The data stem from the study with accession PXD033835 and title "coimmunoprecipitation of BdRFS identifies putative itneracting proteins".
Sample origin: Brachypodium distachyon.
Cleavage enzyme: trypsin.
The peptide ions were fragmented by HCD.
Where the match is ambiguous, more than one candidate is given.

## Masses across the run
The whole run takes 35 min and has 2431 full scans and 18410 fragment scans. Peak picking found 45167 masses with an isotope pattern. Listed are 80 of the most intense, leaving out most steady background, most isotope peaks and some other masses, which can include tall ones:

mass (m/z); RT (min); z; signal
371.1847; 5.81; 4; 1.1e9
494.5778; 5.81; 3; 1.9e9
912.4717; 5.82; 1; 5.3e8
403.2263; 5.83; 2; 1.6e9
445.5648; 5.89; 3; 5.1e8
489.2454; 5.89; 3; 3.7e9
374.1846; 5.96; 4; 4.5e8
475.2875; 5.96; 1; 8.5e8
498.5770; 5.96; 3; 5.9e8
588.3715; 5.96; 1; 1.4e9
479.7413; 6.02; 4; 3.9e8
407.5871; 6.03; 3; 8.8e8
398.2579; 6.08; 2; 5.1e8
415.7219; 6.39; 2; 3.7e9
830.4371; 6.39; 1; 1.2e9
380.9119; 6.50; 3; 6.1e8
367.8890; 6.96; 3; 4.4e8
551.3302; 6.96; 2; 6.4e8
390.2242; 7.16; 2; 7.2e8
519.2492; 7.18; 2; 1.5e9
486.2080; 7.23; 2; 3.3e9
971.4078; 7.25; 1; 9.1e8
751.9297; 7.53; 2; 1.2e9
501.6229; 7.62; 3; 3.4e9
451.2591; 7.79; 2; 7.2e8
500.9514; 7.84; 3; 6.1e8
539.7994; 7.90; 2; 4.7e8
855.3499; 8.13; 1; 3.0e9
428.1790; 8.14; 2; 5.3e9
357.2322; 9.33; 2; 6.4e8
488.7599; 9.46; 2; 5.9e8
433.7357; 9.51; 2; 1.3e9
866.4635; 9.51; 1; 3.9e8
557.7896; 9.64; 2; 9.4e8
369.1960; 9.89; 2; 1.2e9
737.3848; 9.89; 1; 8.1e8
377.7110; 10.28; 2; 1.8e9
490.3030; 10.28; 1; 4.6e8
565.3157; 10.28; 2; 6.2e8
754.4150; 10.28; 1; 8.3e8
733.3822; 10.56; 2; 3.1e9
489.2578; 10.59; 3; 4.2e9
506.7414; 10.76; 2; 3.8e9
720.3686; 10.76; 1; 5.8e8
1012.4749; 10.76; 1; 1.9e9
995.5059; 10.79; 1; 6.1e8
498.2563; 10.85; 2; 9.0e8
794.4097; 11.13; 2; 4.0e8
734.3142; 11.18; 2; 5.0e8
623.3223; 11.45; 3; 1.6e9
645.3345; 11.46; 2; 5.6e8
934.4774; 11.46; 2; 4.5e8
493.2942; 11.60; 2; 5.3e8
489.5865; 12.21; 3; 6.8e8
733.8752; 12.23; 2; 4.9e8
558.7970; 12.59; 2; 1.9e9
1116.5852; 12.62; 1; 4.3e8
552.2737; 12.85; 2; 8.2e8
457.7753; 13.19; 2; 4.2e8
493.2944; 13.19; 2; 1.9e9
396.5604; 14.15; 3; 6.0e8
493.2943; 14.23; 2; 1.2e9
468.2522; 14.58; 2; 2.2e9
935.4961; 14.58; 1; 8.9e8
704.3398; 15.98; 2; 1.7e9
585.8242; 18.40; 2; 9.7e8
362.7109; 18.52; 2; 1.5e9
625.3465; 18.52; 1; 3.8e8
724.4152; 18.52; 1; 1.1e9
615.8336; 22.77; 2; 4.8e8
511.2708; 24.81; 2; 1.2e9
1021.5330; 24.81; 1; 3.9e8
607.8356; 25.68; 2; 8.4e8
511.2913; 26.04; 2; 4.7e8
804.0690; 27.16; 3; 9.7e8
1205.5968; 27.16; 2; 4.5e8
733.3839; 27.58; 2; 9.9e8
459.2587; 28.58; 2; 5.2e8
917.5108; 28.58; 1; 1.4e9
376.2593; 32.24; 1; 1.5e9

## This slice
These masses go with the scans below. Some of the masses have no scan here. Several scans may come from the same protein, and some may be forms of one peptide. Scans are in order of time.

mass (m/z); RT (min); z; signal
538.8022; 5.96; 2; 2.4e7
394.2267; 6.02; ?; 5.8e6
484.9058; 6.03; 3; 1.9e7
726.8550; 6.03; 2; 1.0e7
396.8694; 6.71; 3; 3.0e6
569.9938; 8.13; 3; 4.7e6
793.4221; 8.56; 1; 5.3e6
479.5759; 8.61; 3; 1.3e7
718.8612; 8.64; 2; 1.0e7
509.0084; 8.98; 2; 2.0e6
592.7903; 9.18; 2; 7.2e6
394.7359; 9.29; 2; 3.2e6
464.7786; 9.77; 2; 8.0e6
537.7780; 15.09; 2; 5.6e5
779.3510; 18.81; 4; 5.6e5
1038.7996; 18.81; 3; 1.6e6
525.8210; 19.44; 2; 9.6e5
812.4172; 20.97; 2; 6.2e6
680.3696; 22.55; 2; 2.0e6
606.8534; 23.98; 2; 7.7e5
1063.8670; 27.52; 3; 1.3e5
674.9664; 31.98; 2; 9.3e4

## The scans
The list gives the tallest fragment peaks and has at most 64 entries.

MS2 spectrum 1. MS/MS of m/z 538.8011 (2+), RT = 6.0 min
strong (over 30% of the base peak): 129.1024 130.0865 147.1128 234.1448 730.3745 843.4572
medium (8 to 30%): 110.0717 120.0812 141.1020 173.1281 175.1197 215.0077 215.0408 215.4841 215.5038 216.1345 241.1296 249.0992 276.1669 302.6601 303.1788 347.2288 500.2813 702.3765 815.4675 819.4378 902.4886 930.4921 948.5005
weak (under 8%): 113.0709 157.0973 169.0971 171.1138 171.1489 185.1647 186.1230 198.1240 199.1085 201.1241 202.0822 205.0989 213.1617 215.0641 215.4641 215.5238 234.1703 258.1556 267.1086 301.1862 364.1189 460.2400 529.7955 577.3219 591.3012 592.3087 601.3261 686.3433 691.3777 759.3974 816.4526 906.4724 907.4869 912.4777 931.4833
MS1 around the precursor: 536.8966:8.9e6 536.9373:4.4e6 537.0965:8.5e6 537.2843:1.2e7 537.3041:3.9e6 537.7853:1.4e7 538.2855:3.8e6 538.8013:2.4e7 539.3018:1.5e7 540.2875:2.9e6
Fragment ions: 129.1024 y1-H2O; 130.0865 y1-NH3; 147.1128 y1; 173.1281 LS-CO internal; 201.1241 LS internal; 216.1345 y2-H2O; 234.1448 y2; 241.1296 b2-NH3; 258.1556 b2; 347.2288 y3; 500.2813 b4; 529.7955 prec-H2O++; 577.3219 y5; 601.3261 b5; 702.3765 a6; 730.3745 b6; 815.4675 a7; 819.4378 y7; 843.4572 b7; 902.4886 a8; 912.4777 b8-H2O; 930.4921 b8
Shortlist:
* TRIETELSK	99%
From: GF14a protein (GF14a, I1GP65)

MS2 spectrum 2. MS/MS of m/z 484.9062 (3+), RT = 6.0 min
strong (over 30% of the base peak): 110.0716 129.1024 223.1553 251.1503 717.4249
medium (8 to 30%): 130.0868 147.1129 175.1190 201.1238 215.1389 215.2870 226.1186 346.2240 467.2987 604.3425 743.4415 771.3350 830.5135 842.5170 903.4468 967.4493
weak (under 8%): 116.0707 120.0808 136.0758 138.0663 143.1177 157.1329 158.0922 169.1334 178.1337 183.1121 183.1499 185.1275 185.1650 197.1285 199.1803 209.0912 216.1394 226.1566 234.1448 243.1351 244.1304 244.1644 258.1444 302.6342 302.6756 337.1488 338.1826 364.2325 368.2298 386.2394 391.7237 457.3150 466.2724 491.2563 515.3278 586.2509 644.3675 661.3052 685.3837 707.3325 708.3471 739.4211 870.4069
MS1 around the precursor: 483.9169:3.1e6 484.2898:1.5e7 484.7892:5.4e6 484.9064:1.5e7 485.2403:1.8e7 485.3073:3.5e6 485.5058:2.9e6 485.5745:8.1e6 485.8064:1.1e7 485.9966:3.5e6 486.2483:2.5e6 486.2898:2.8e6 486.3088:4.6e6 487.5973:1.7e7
Fragment ions: 129.1024 y1-H2O; 130.0868 y1-NH3; 136.0758 Y immonium; 147.1129 y1; 215.1389 a2; 243.1351 b2; 258.1444 y2-H2O; 586.2509 y4; 661.3052 y11-H2O++; 707.3325 y6-CH4SO; 771.3350 y6; 870.4069 y7; 967.4493 y8
Shortlist:
* LEDKPVGQYM[Oxidation]EK	90%
From: Uncharacterized protein (LOC100843983, I1HZG4)

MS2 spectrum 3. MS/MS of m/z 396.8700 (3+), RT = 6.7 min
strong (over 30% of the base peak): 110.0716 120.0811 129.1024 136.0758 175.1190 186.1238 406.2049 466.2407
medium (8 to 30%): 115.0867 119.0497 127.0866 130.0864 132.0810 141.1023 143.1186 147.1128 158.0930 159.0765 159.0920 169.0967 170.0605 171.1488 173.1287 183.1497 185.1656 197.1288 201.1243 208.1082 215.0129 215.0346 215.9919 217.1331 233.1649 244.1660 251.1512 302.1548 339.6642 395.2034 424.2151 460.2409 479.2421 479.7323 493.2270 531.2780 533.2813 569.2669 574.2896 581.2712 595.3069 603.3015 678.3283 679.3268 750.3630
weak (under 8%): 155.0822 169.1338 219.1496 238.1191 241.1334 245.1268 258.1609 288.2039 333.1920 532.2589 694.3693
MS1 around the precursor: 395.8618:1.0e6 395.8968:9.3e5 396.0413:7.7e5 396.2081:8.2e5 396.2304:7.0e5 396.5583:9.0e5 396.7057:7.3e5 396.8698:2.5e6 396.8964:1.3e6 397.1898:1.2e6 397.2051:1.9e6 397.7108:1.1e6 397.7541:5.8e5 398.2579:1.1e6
Fragment ions: 110.0716 H immonium; 120.0811 F immonium; 136.0758 Y immonium; 158.0930 y1-NH3; 175.1190 y1; 186.1238 a2; 217.1331 PF-CO internal; 245.1268 PF internal; 302.1548 y5++; 395.2034 y3; 424.2151 y7++; 466.2407 y4; 479.7323 y8-NH3++; 569.2669 b5-NH3; 603.3015 y5; 750.3630 y6
Shortlist:
* NVQPFHAGYR	99%
From: Amidophosphoribosyltransferase (LOC100836433, I1HTV3)

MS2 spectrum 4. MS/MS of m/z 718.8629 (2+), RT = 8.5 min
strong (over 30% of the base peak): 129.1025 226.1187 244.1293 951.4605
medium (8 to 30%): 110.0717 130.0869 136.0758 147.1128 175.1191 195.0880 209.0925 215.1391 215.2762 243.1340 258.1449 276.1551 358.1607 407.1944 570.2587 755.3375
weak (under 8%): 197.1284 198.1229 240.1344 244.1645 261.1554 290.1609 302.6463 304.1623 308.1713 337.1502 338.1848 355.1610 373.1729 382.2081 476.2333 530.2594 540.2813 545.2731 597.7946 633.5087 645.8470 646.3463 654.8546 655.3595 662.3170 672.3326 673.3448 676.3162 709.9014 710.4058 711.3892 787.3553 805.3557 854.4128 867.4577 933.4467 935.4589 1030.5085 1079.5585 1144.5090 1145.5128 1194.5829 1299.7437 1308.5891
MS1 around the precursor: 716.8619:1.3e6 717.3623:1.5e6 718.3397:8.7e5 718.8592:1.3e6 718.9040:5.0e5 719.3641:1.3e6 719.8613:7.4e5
Relative to scan 2, the neutral mass is about 15.99 Da lighter. Recurring here: that scan's b2 and y1. Moved by the same mass: scan 2's y4 to 570.2587, y6 to 755.3375, y7 to 854.4128, y8 to 951.4605.
Fragment ions: 129.1025 y1-H2O; 130.0869 y1-NH3; 136.0758 Y immonium; 147.1128 y1; 197.1284 PV internal; 215.1391 a2; 243.1340 b2; 244.1293 DK internal; 258.1449 y2-H2O; 276.1551 y2; 355.1610 EDK-H2O internal; 358.1607 b3; 373.1729 EDK internal; 382.2081 PVGQ internal; 407.1944 y3; 476.2333 y8++; 540.2813 y9++; 545.2731 PVGQY internal; 570.2587 y4; 597.7946 y10++; 662.3170 y11++; 676.3162 PVGQYM internal; 755.3375 y6; 854.4128 y7; 867.4577 b8; 933.4467 y8-H2O; 951.4605 y8; 1079.5585 y9; 1194.5829 y10
Shortlist:
* LEDKPVGQYMEK	99%
From: Uncharacterized protein (LOC100843983, I1HZG4)
Probable co-eluting peptide: KYDEIDAAPEER (2+), giving 175.1191 y1; 304.1623 y2; 530.2594 y4; 672.3326 y6; 787.3553 y7; 1144.5090 y10

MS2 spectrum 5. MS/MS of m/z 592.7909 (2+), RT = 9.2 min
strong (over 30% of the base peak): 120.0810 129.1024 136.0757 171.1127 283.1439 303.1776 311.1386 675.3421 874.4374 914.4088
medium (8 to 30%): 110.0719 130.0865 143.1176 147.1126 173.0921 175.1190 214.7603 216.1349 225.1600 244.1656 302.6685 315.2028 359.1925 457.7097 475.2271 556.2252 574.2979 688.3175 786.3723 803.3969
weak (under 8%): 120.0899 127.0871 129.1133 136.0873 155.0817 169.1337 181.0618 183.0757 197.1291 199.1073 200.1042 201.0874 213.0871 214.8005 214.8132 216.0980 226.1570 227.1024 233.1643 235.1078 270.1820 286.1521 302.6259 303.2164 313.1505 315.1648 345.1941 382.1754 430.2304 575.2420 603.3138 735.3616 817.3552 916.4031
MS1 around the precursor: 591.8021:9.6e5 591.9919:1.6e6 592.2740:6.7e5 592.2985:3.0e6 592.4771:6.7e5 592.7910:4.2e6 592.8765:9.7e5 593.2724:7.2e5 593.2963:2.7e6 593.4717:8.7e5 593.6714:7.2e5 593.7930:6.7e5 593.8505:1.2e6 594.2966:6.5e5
Fragment ions: 120.0810 F immonium; 129.1133 R immonium; 136.0757 Y immonium; 175.1190 y1; 200.1042 AQ internal; 235.1078 YA internal; 283.1439 a2; 286.1521 y2-NH3; 303.1776 y2; 311.1386 b2; 382.1754 b3; 475.2271 y4; 574.2979 y5; 675.3421 y6; 786.3723 y7-NH3; 803.3969 y7; 874.4374 y8
Shortlist:
* FYAQTVGDQR	99%
From: Ribonuclease (LOC100843582, I1I4R5)

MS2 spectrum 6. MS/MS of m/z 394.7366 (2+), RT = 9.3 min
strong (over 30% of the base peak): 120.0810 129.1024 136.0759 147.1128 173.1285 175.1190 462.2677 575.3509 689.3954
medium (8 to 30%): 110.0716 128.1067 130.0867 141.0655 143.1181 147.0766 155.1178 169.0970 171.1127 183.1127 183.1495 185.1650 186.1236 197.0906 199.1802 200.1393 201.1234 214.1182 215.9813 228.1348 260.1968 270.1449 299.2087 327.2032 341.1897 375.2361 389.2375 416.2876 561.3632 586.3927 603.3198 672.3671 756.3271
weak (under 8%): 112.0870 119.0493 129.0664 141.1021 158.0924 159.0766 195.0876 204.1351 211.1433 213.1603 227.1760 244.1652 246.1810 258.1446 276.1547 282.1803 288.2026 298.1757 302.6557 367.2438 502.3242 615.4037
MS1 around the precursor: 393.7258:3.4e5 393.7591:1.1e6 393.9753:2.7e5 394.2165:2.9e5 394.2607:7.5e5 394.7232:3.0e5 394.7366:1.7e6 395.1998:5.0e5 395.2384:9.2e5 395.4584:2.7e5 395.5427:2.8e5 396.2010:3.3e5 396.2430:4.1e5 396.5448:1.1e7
Fragment ions: 112.0870 R-NH3 immonium; 158.0924 y1-NH3; 175.1190 y1; 186.1236 a2; 197.0906 b2-NH3; 214.1182 b2; 288.2026 y2; 299.2087 a3; 327.2032 b3; 375.2361 y3; 462.2677 y4; 575.3509 y5; 672.3671 y6-NH3; 689.3954 y6
Shortlist:
* VNLSSIR	99%
From: Ribonuclease (LOC100843582, I1I4R5)

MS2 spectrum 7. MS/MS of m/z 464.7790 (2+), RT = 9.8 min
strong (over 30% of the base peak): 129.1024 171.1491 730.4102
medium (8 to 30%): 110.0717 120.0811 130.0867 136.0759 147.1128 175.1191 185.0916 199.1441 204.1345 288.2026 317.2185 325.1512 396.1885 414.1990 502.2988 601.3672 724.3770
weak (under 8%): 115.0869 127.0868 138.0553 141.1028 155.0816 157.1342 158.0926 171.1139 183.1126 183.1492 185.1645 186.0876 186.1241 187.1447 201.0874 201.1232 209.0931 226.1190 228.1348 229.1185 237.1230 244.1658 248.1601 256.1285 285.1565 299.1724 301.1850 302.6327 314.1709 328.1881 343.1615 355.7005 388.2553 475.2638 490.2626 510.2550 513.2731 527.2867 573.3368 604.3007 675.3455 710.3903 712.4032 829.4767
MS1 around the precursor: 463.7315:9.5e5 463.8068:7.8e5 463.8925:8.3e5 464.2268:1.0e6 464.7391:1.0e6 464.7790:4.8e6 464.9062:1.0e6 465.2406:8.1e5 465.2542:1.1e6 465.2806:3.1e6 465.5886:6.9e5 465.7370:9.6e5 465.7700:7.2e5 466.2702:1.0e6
Fragment ions: 129.1024 y1-H2O; 130.0867 y1-NH3; 147.1128 y1; 158.0926 NA-CO internal; 171.1139 LG internal; 171.1491 a2; 186.0876 NA internal; 186.1241 y2-H2O; 199.1441 b2; 201.1232 VE-CO internal; 204.1345 y2; 229.1185 VE internal; 285.1565 VNA internal; 299.1724 NAL internal; 301.1850 y6++; 317.2185 y3; 325.1512 EVN-H2O internal; 328.1881 b3; 343.1615 EVN internal; 388.2553 y4; 414.1990 EVNA internal; 502.2988 y5; 601.3672 y6; 712.4032 y7-H2O; 730.4102 y7; 829.4767 y8
Shortlist:
* VVEVNALGK	99%
From: a variant or close relative of 5-methyltetrahydropteroyltriglutamate--homocysteine S-methyltransferase (LOC100837608, I1IG93)

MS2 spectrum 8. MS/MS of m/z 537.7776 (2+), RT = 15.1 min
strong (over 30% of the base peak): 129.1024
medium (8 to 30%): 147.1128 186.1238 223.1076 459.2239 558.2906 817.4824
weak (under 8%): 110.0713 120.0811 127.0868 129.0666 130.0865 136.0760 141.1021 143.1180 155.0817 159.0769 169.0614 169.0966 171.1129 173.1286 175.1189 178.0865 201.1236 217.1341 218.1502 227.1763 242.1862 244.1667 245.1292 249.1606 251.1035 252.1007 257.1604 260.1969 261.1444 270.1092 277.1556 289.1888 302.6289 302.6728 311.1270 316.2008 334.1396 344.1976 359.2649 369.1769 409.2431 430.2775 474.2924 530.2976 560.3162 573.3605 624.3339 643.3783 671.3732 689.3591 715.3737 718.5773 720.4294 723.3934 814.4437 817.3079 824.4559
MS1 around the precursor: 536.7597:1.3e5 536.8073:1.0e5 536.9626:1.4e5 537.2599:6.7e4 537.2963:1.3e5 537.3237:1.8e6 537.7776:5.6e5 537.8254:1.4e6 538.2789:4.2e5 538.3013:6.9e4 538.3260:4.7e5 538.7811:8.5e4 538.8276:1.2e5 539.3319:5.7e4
Fragment ions: 120.0811 F immonium; 129.1024 y1-H2O; 130.0865 y1-NH3; 136.0760 Y immonium; 147.1128 y1; 201.1236 y2-NH3; 218.1502 y2; 223.1076 a2; 251.1035 b2; 289.1888 y3; 334.1396 b3-H2O; 624.3339 y6; 723.3934 y7; 824.4559 y8
Shortlist:
* SYTVSFTAAK	99%
From: Subtilisin-like protease (LOC100833972, A0A0Q3RMQ7)

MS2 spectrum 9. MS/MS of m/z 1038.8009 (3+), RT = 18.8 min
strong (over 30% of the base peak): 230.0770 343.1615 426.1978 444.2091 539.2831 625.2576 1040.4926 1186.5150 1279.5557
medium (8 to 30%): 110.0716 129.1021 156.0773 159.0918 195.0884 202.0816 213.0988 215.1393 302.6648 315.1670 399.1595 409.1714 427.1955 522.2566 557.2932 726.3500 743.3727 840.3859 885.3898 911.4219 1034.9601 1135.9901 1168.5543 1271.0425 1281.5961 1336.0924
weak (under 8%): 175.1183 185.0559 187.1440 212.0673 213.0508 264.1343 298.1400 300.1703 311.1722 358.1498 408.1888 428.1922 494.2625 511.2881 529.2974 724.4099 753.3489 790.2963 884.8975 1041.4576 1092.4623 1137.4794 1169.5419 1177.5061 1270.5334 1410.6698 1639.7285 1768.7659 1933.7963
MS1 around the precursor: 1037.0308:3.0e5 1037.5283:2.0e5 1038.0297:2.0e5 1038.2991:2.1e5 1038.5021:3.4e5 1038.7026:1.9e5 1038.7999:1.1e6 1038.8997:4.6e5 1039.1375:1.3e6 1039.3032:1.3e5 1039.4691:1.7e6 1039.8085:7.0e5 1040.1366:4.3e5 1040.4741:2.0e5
Fragment ions: 110.0716 H immonium; 156.0773 y1; 159.0918 W immonium; 187.1440 LT-CO internal; 195.0884 y2-H2O; 202.0816 a2; 212.0673 b2-H2O; 213.0508 b2-NH3; 213.0988 y2; 215.1393 LT internal; 230.0770 b2; 300.1703 LW internal; 315.1670 a3; 343.1615 b3; 399.1595 y4; 426.1978 b4-H2O; 444.2091 b4; 529.2974 a5; 539.2831 b5-H2O; 557.2932 b5; 625.2576 y6; 726.3500 b6-NH3; 743.3727 b6; 753.3489 y7; 840.3859 y8; 884.8975 y17++; 911.4219 y9; 1034.9601 y20++; 1092.4623 y21++; 1135.9901 y22++; 1168.5543 y11; 1177.5061 y23-H2O++; 1186.5150 y23++; 1270.5334 y24-H2O++; 1271.0425 y24-NH3++; 1279.5557 y24++; 1336.0924 y25++; 1410.6698 y13; 1639.7285 y16; 1768.7659 y17
Shortlist:
* DNLTLWTSDNADEGGDEIKEASKPEGEGH	99%
From: GF14a protein (GF14a, I1GP65)

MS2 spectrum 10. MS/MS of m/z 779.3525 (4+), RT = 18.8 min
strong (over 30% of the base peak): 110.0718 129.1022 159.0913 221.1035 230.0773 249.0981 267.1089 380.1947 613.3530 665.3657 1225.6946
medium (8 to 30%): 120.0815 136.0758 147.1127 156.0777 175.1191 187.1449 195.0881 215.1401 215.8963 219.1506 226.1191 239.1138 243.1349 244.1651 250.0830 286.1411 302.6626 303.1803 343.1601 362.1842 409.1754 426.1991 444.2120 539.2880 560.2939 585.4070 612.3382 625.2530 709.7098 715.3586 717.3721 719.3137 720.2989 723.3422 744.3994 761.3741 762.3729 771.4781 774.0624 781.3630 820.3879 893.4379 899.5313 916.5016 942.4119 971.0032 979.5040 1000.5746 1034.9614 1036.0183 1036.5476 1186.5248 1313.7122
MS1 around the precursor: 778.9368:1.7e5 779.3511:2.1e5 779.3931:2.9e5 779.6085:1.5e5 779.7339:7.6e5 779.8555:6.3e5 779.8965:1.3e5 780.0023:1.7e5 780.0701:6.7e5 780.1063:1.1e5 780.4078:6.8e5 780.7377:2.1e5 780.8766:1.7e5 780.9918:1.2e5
Same neutral mass as scan 9, at another charge and at about the same time. Shared peaks include scan 9's b2, b3, b4, y1, y6, y20++ and y23++.
Fragment ions: 110.0718 H immonium; 156.0777 y1; 159.0913 W immonium; 195.0881 y2-H2O; 230.0773 b2; 343.1601 b3; 426.1991 b4-H2O; 444.2120 b4; 539.2880 b5-H2O; 625.2530 y6; 820.3879 y16++; 942.4119 y18++; 1034.9614 y20++; 1186.5248 y23++
Shortlist:
* DNLTLWTSDNADEGGDEIKEASKPEGEGH	90%
From: GF14a protein (GF14a, I1GP65)
Probable co-eluting peptide: EHLTETYHTPQTQADIALLR (3+), giving 175.1191 y1; 267.1089 b2; 380.1947 b3; 585.4070 y5; 771.4781 y7; 899.5313 y8; 1225.6946 y11

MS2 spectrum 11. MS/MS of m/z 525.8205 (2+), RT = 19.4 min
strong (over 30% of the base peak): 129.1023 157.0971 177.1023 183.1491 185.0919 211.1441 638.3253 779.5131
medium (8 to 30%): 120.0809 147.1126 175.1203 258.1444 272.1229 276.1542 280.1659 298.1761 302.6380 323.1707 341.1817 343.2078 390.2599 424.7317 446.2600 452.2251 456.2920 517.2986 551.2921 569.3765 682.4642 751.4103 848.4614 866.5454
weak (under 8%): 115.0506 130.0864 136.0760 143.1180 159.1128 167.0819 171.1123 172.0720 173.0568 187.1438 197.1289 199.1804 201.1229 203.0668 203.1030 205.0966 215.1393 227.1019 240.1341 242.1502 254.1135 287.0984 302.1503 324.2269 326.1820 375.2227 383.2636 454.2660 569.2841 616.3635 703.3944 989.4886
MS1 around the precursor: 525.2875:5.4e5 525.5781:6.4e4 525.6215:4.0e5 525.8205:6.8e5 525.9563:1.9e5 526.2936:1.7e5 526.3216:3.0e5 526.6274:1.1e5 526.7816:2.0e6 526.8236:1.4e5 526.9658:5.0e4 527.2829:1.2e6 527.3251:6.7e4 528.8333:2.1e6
Fragment ions: 157.0971 a2; 167.0819 b2-H2O; 175.1203 y1; 185.0919 b2; 254.1135 b3-H2O; 272.1229 b3; 280.1659 SPL-H2O internal; 298.1761 SPL internal; 324.2269 PLL internal; 326.1820 y3-NH3; 343.2078 y3; 390.2599 y7++; 456.2920 y4; 569.3765 y5; 682.4642 y6; 779.5131 y7; 866.5454 y8
Shortlist:
* SPSPLLLPAR	99%
From: Proteasome subunit beta (LOC100841686, A0A0Q3HRP0)
Probable co-eluting peptide: GFPISVYNR (2+), giving 205.0966 b2; 302.1503 b3; 452.2251 y3; 551.2921 y4; 638.3253 y5; 751.4103 y6; 848.4614 y7

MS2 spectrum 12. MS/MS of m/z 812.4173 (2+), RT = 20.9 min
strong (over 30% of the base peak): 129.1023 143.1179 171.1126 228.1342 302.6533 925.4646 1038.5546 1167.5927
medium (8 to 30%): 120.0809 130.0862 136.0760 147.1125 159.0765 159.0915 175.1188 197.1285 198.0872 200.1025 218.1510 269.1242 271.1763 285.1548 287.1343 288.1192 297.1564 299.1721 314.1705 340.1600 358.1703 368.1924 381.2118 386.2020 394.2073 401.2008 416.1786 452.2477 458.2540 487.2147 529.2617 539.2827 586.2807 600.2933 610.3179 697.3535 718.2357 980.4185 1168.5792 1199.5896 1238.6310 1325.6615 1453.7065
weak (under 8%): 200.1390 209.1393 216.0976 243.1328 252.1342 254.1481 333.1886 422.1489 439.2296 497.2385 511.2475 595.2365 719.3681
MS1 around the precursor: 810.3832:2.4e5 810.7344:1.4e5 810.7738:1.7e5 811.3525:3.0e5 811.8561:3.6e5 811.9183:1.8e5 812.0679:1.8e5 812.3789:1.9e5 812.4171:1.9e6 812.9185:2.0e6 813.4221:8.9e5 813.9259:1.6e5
Fragment ions: 129.1023 y1-H2O; 130.0862 y1-NH3; 136.0760 Y immonium; 143.1179 a2; 147.1125 y1; 159.0765 AS internal; 171.1126 b2; 198.0872 GAS-H2O internal; 200.1025 AGA internal; 200.1390 a3; 216.0976 GAS internal; 218.1510 y2; 228.1342 b3; 243.1328 EI internal; 271.1763 a4; 287.1343 AGAS internal; 288.1192 SAE internal; 299.1721 b4; 314.1705 AEI internal; 368.1924 b5-H2O; 381.2118 y3; 386.2020 b5; 401.2008 SAEI internal; 439.2296 b6-H2O; 452.2477 y4; 539.2827 y5; 586.2807 b7; 610.3179 y6; 697.3535 y7; 925.4646 y9; 1038.5546 y10; 1167.5927 y11; 1238.6310 y12; 1325.6615 y13; 1453.7065 y15
Shortlist:
* VAGASAEILDSASAYAK	99%
From: Uncharacterized protein (LOC100843983, I1HZG4)

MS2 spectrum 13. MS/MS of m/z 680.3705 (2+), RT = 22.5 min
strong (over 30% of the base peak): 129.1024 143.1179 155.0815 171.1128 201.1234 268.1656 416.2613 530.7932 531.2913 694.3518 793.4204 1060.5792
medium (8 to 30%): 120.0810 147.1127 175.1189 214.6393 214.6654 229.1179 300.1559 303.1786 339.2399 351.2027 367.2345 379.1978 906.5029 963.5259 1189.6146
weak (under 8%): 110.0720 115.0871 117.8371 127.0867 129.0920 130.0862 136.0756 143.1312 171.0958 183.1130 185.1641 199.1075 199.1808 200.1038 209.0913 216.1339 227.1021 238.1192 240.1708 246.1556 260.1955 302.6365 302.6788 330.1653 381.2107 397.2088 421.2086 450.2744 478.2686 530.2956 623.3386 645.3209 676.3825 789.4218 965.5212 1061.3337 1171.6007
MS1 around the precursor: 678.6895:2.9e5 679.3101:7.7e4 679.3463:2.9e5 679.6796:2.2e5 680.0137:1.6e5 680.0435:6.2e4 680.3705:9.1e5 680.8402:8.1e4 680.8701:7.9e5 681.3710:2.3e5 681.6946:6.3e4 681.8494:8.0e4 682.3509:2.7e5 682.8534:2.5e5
Fragment ions: 127.0867 PG-CO internal; 136.0756 Y immonium; 143.1179 a2; 155.0815 PG internal; 171.1128 b2; 175.1189 y1; 199.1075 EP-CO internal; 201.1234 VE-CO internal; 209.0913 EP-H2O internal; 227.1021 EP internal; 229.1179 VE internal; 246.1556 y2; 268.1656 PGL internal; 300.1559 b3; 303.1786 y3; 367.2345 PGLV internal; 379.1978 b4-H2O; 397.2088 b4; 416.2613 y4; 530.2956 PGLVY internal; 530.7932 y10++; 531.2913 y5; 645.3209 PGLVYD internal; 694.3518 y6; 793.4204 y7; 906.5029 y8; 963.5259 y9; 1060.5792 y10; 1171.6007 y11-H2O; 1189.6146 y11
Shortlist:
* AVEPGLVYDLGAR	99%
From: Subtilisin-like protease (LOC100833972, A0A0Q3RMQ7)

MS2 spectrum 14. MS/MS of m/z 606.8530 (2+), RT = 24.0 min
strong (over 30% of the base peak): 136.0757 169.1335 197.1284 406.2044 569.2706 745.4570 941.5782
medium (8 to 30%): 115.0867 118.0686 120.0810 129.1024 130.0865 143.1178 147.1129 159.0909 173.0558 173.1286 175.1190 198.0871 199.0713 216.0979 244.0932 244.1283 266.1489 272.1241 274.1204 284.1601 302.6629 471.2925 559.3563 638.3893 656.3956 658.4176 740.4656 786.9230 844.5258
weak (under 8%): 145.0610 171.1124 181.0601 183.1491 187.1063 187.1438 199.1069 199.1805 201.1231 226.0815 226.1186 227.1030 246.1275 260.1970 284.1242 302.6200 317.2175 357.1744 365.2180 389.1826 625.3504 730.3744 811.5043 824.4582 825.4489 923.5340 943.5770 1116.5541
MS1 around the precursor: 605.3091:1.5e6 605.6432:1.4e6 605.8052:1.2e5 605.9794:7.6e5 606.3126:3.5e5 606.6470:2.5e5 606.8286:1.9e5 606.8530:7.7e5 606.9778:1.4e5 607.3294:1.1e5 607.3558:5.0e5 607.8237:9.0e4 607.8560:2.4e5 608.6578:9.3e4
Fragment ions: 145.0610 a2; 173.0558 b2; 175.1190 y1; 244.1283 a3; 266.1489 PVS-H2O internal; 272.1241 b3; 284.1601 PVS internal; 471.2925 y9++; 559.3563 y5; 745.4570 y7; 844.5258 y8; 941.5782 y9
Shortlist:
* DGVPVSVSLLAR	99%
From: Amidase domain-containing protein (LOC100844843, I1J3T5)

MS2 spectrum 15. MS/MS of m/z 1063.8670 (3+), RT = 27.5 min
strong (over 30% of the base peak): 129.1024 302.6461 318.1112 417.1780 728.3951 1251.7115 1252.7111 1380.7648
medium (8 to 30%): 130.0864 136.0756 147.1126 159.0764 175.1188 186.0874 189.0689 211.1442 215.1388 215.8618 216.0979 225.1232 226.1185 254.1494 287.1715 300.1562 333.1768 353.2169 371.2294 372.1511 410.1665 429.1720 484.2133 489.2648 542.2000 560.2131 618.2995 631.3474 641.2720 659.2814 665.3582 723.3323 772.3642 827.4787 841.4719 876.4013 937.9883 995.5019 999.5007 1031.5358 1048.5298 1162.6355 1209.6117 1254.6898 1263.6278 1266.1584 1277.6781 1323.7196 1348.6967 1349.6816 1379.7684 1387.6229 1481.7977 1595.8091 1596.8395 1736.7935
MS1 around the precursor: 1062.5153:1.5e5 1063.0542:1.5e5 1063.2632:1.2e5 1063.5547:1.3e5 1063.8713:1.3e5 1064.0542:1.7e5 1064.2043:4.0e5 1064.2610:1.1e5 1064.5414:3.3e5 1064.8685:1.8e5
Fragment ions: 129.1024 y1-H2O; 130.0864 y1-NH3; 147.1126 y1; 159.0764 a2; 186.0874 AGG internal; 216.0979 a3; 333.1768 y3; 353.2169 LPAA internal; 372.1511 b5; 429.1720 b6; 489.2648 y5; 542.2000 b7-H2O; 560.2131 b7; 631.3474 y7; 641.2720 b8-H2O; 659.2814 b8; 728.3951 y8; 772.3642 b9; 841.4719 y9; 937.9883 y19++; 995.5019 y20++; 1209.6117 y25++; 1266.1584 y26++; 1277.6781 y13
Shortlist:
* DAGGAGMVLANTAAN[Deamidated]GQELVADAHLLPAAGVGEK	80%
* DAGGAGMVLAN[Deamidated]TAANGQELVADAHLLPAAGVGEK	5%
* something else	15%
From: Subtilisin-like protease (LOC100833972, A0A0Q3RMQ7)

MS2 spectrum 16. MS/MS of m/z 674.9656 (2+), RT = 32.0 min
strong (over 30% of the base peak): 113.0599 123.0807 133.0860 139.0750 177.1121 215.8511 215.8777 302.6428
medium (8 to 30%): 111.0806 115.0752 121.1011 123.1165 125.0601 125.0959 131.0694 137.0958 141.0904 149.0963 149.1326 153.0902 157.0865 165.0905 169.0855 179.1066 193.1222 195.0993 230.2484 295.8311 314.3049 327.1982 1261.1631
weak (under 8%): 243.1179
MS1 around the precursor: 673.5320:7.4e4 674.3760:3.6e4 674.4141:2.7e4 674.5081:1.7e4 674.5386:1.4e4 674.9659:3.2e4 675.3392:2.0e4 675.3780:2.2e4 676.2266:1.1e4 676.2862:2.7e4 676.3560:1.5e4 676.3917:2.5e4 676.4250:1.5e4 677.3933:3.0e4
Fragment ions: none made
Shortlist: no reliable match

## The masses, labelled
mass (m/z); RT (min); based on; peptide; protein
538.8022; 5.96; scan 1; TRIETELSK; GF14a
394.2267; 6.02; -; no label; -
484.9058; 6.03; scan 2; LEDKPVGQYM[Oxidation]EK; Uncharacterized protein (I1HZG4)
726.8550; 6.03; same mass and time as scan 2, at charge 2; LEDKPVGQYM[Oxidation]EK; Uncharacterized protein (I1HZG4)
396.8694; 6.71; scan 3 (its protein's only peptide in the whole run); NVQPFHAGYR; Amidophosphoribosyltransferase (I1HTV3) (rests on one peptide)
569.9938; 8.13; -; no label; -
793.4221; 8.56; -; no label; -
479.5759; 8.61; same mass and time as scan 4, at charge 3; LEDKPVGQYMEK; Uncharacterized protein (I1HZG4)
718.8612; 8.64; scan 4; LEDKPVGQYMEK; Uncharacterized protein (I1HZG4)
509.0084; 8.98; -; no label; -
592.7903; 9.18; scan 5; FYAQTVGDQR; Ribonuclease (I1I4R5)
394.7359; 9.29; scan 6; VNLSSIR; Ribonuclease (I1I4R5)
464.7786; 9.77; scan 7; VVEVNALGK; a variant or close relative of 5-methyltetrahydropteroyltriglutamate--homocysteine S-methyltransferase (I1IG93)
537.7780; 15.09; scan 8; SYTVSFTAAK; Subtilisin-like protease (A0A0Q3RMQ7)
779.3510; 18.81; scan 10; DNLTLWTSDNADEGGDEIKEASKPEGEGH; GF14a
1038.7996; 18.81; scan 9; DNLTLWTSDNADEGGDEIKEASKPEGEGH; GF14a
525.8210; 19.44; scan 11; SPSPLLLPAR; Proteasome subunit beta (A0A0Q3HRP0)
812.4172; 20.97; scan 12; VAGASAEILDSASAYAK; Uncharacterized protein (I1HZG4)
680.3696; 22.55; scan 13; AVEPGLVYDLGAR; Subtilisin-like protease (A0A0Q3RMQ7)
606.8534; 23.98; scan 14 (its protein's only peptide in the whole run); DGVPVSVSLLAR; Amidase domain-containing protein (I1J3T5) (rests on one peptide)
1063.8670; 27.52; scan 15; DAGGAGMVLANTAAN[Deamidated]GQELVADAHLLPAAGVGEK (site uncertain); Subtilisin-like protease (A0A0Q3RMQ7)
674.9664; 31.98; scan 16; no label; -

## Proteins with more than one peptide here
- Scans 1, 9 and 10: 2 peptides of GF14a protein (GF14a, I1GP65). These scans cover residues 93-101 and 232-260 of its 260 residues.
- Scans 2, 4 and 12: 2 peptides of Uncharacterized protein (LOC100843983, I1HZG4). These scans cover residues 39-67 of its 133 residues.
- Scans 5 and 6: 2 peptides of Ribonuclease (LOC100843582, I1I4R5). These scans cover residues 411-417 and 746-755 of its 987 residues.
- Scans 8, 13 and 15: 3 peptides of Subtilisin-like protease (LOC100833972, A0A0Q3RMQ7). These scans cover residues 423-456, 614-626 and 734-743 of its 773 residues.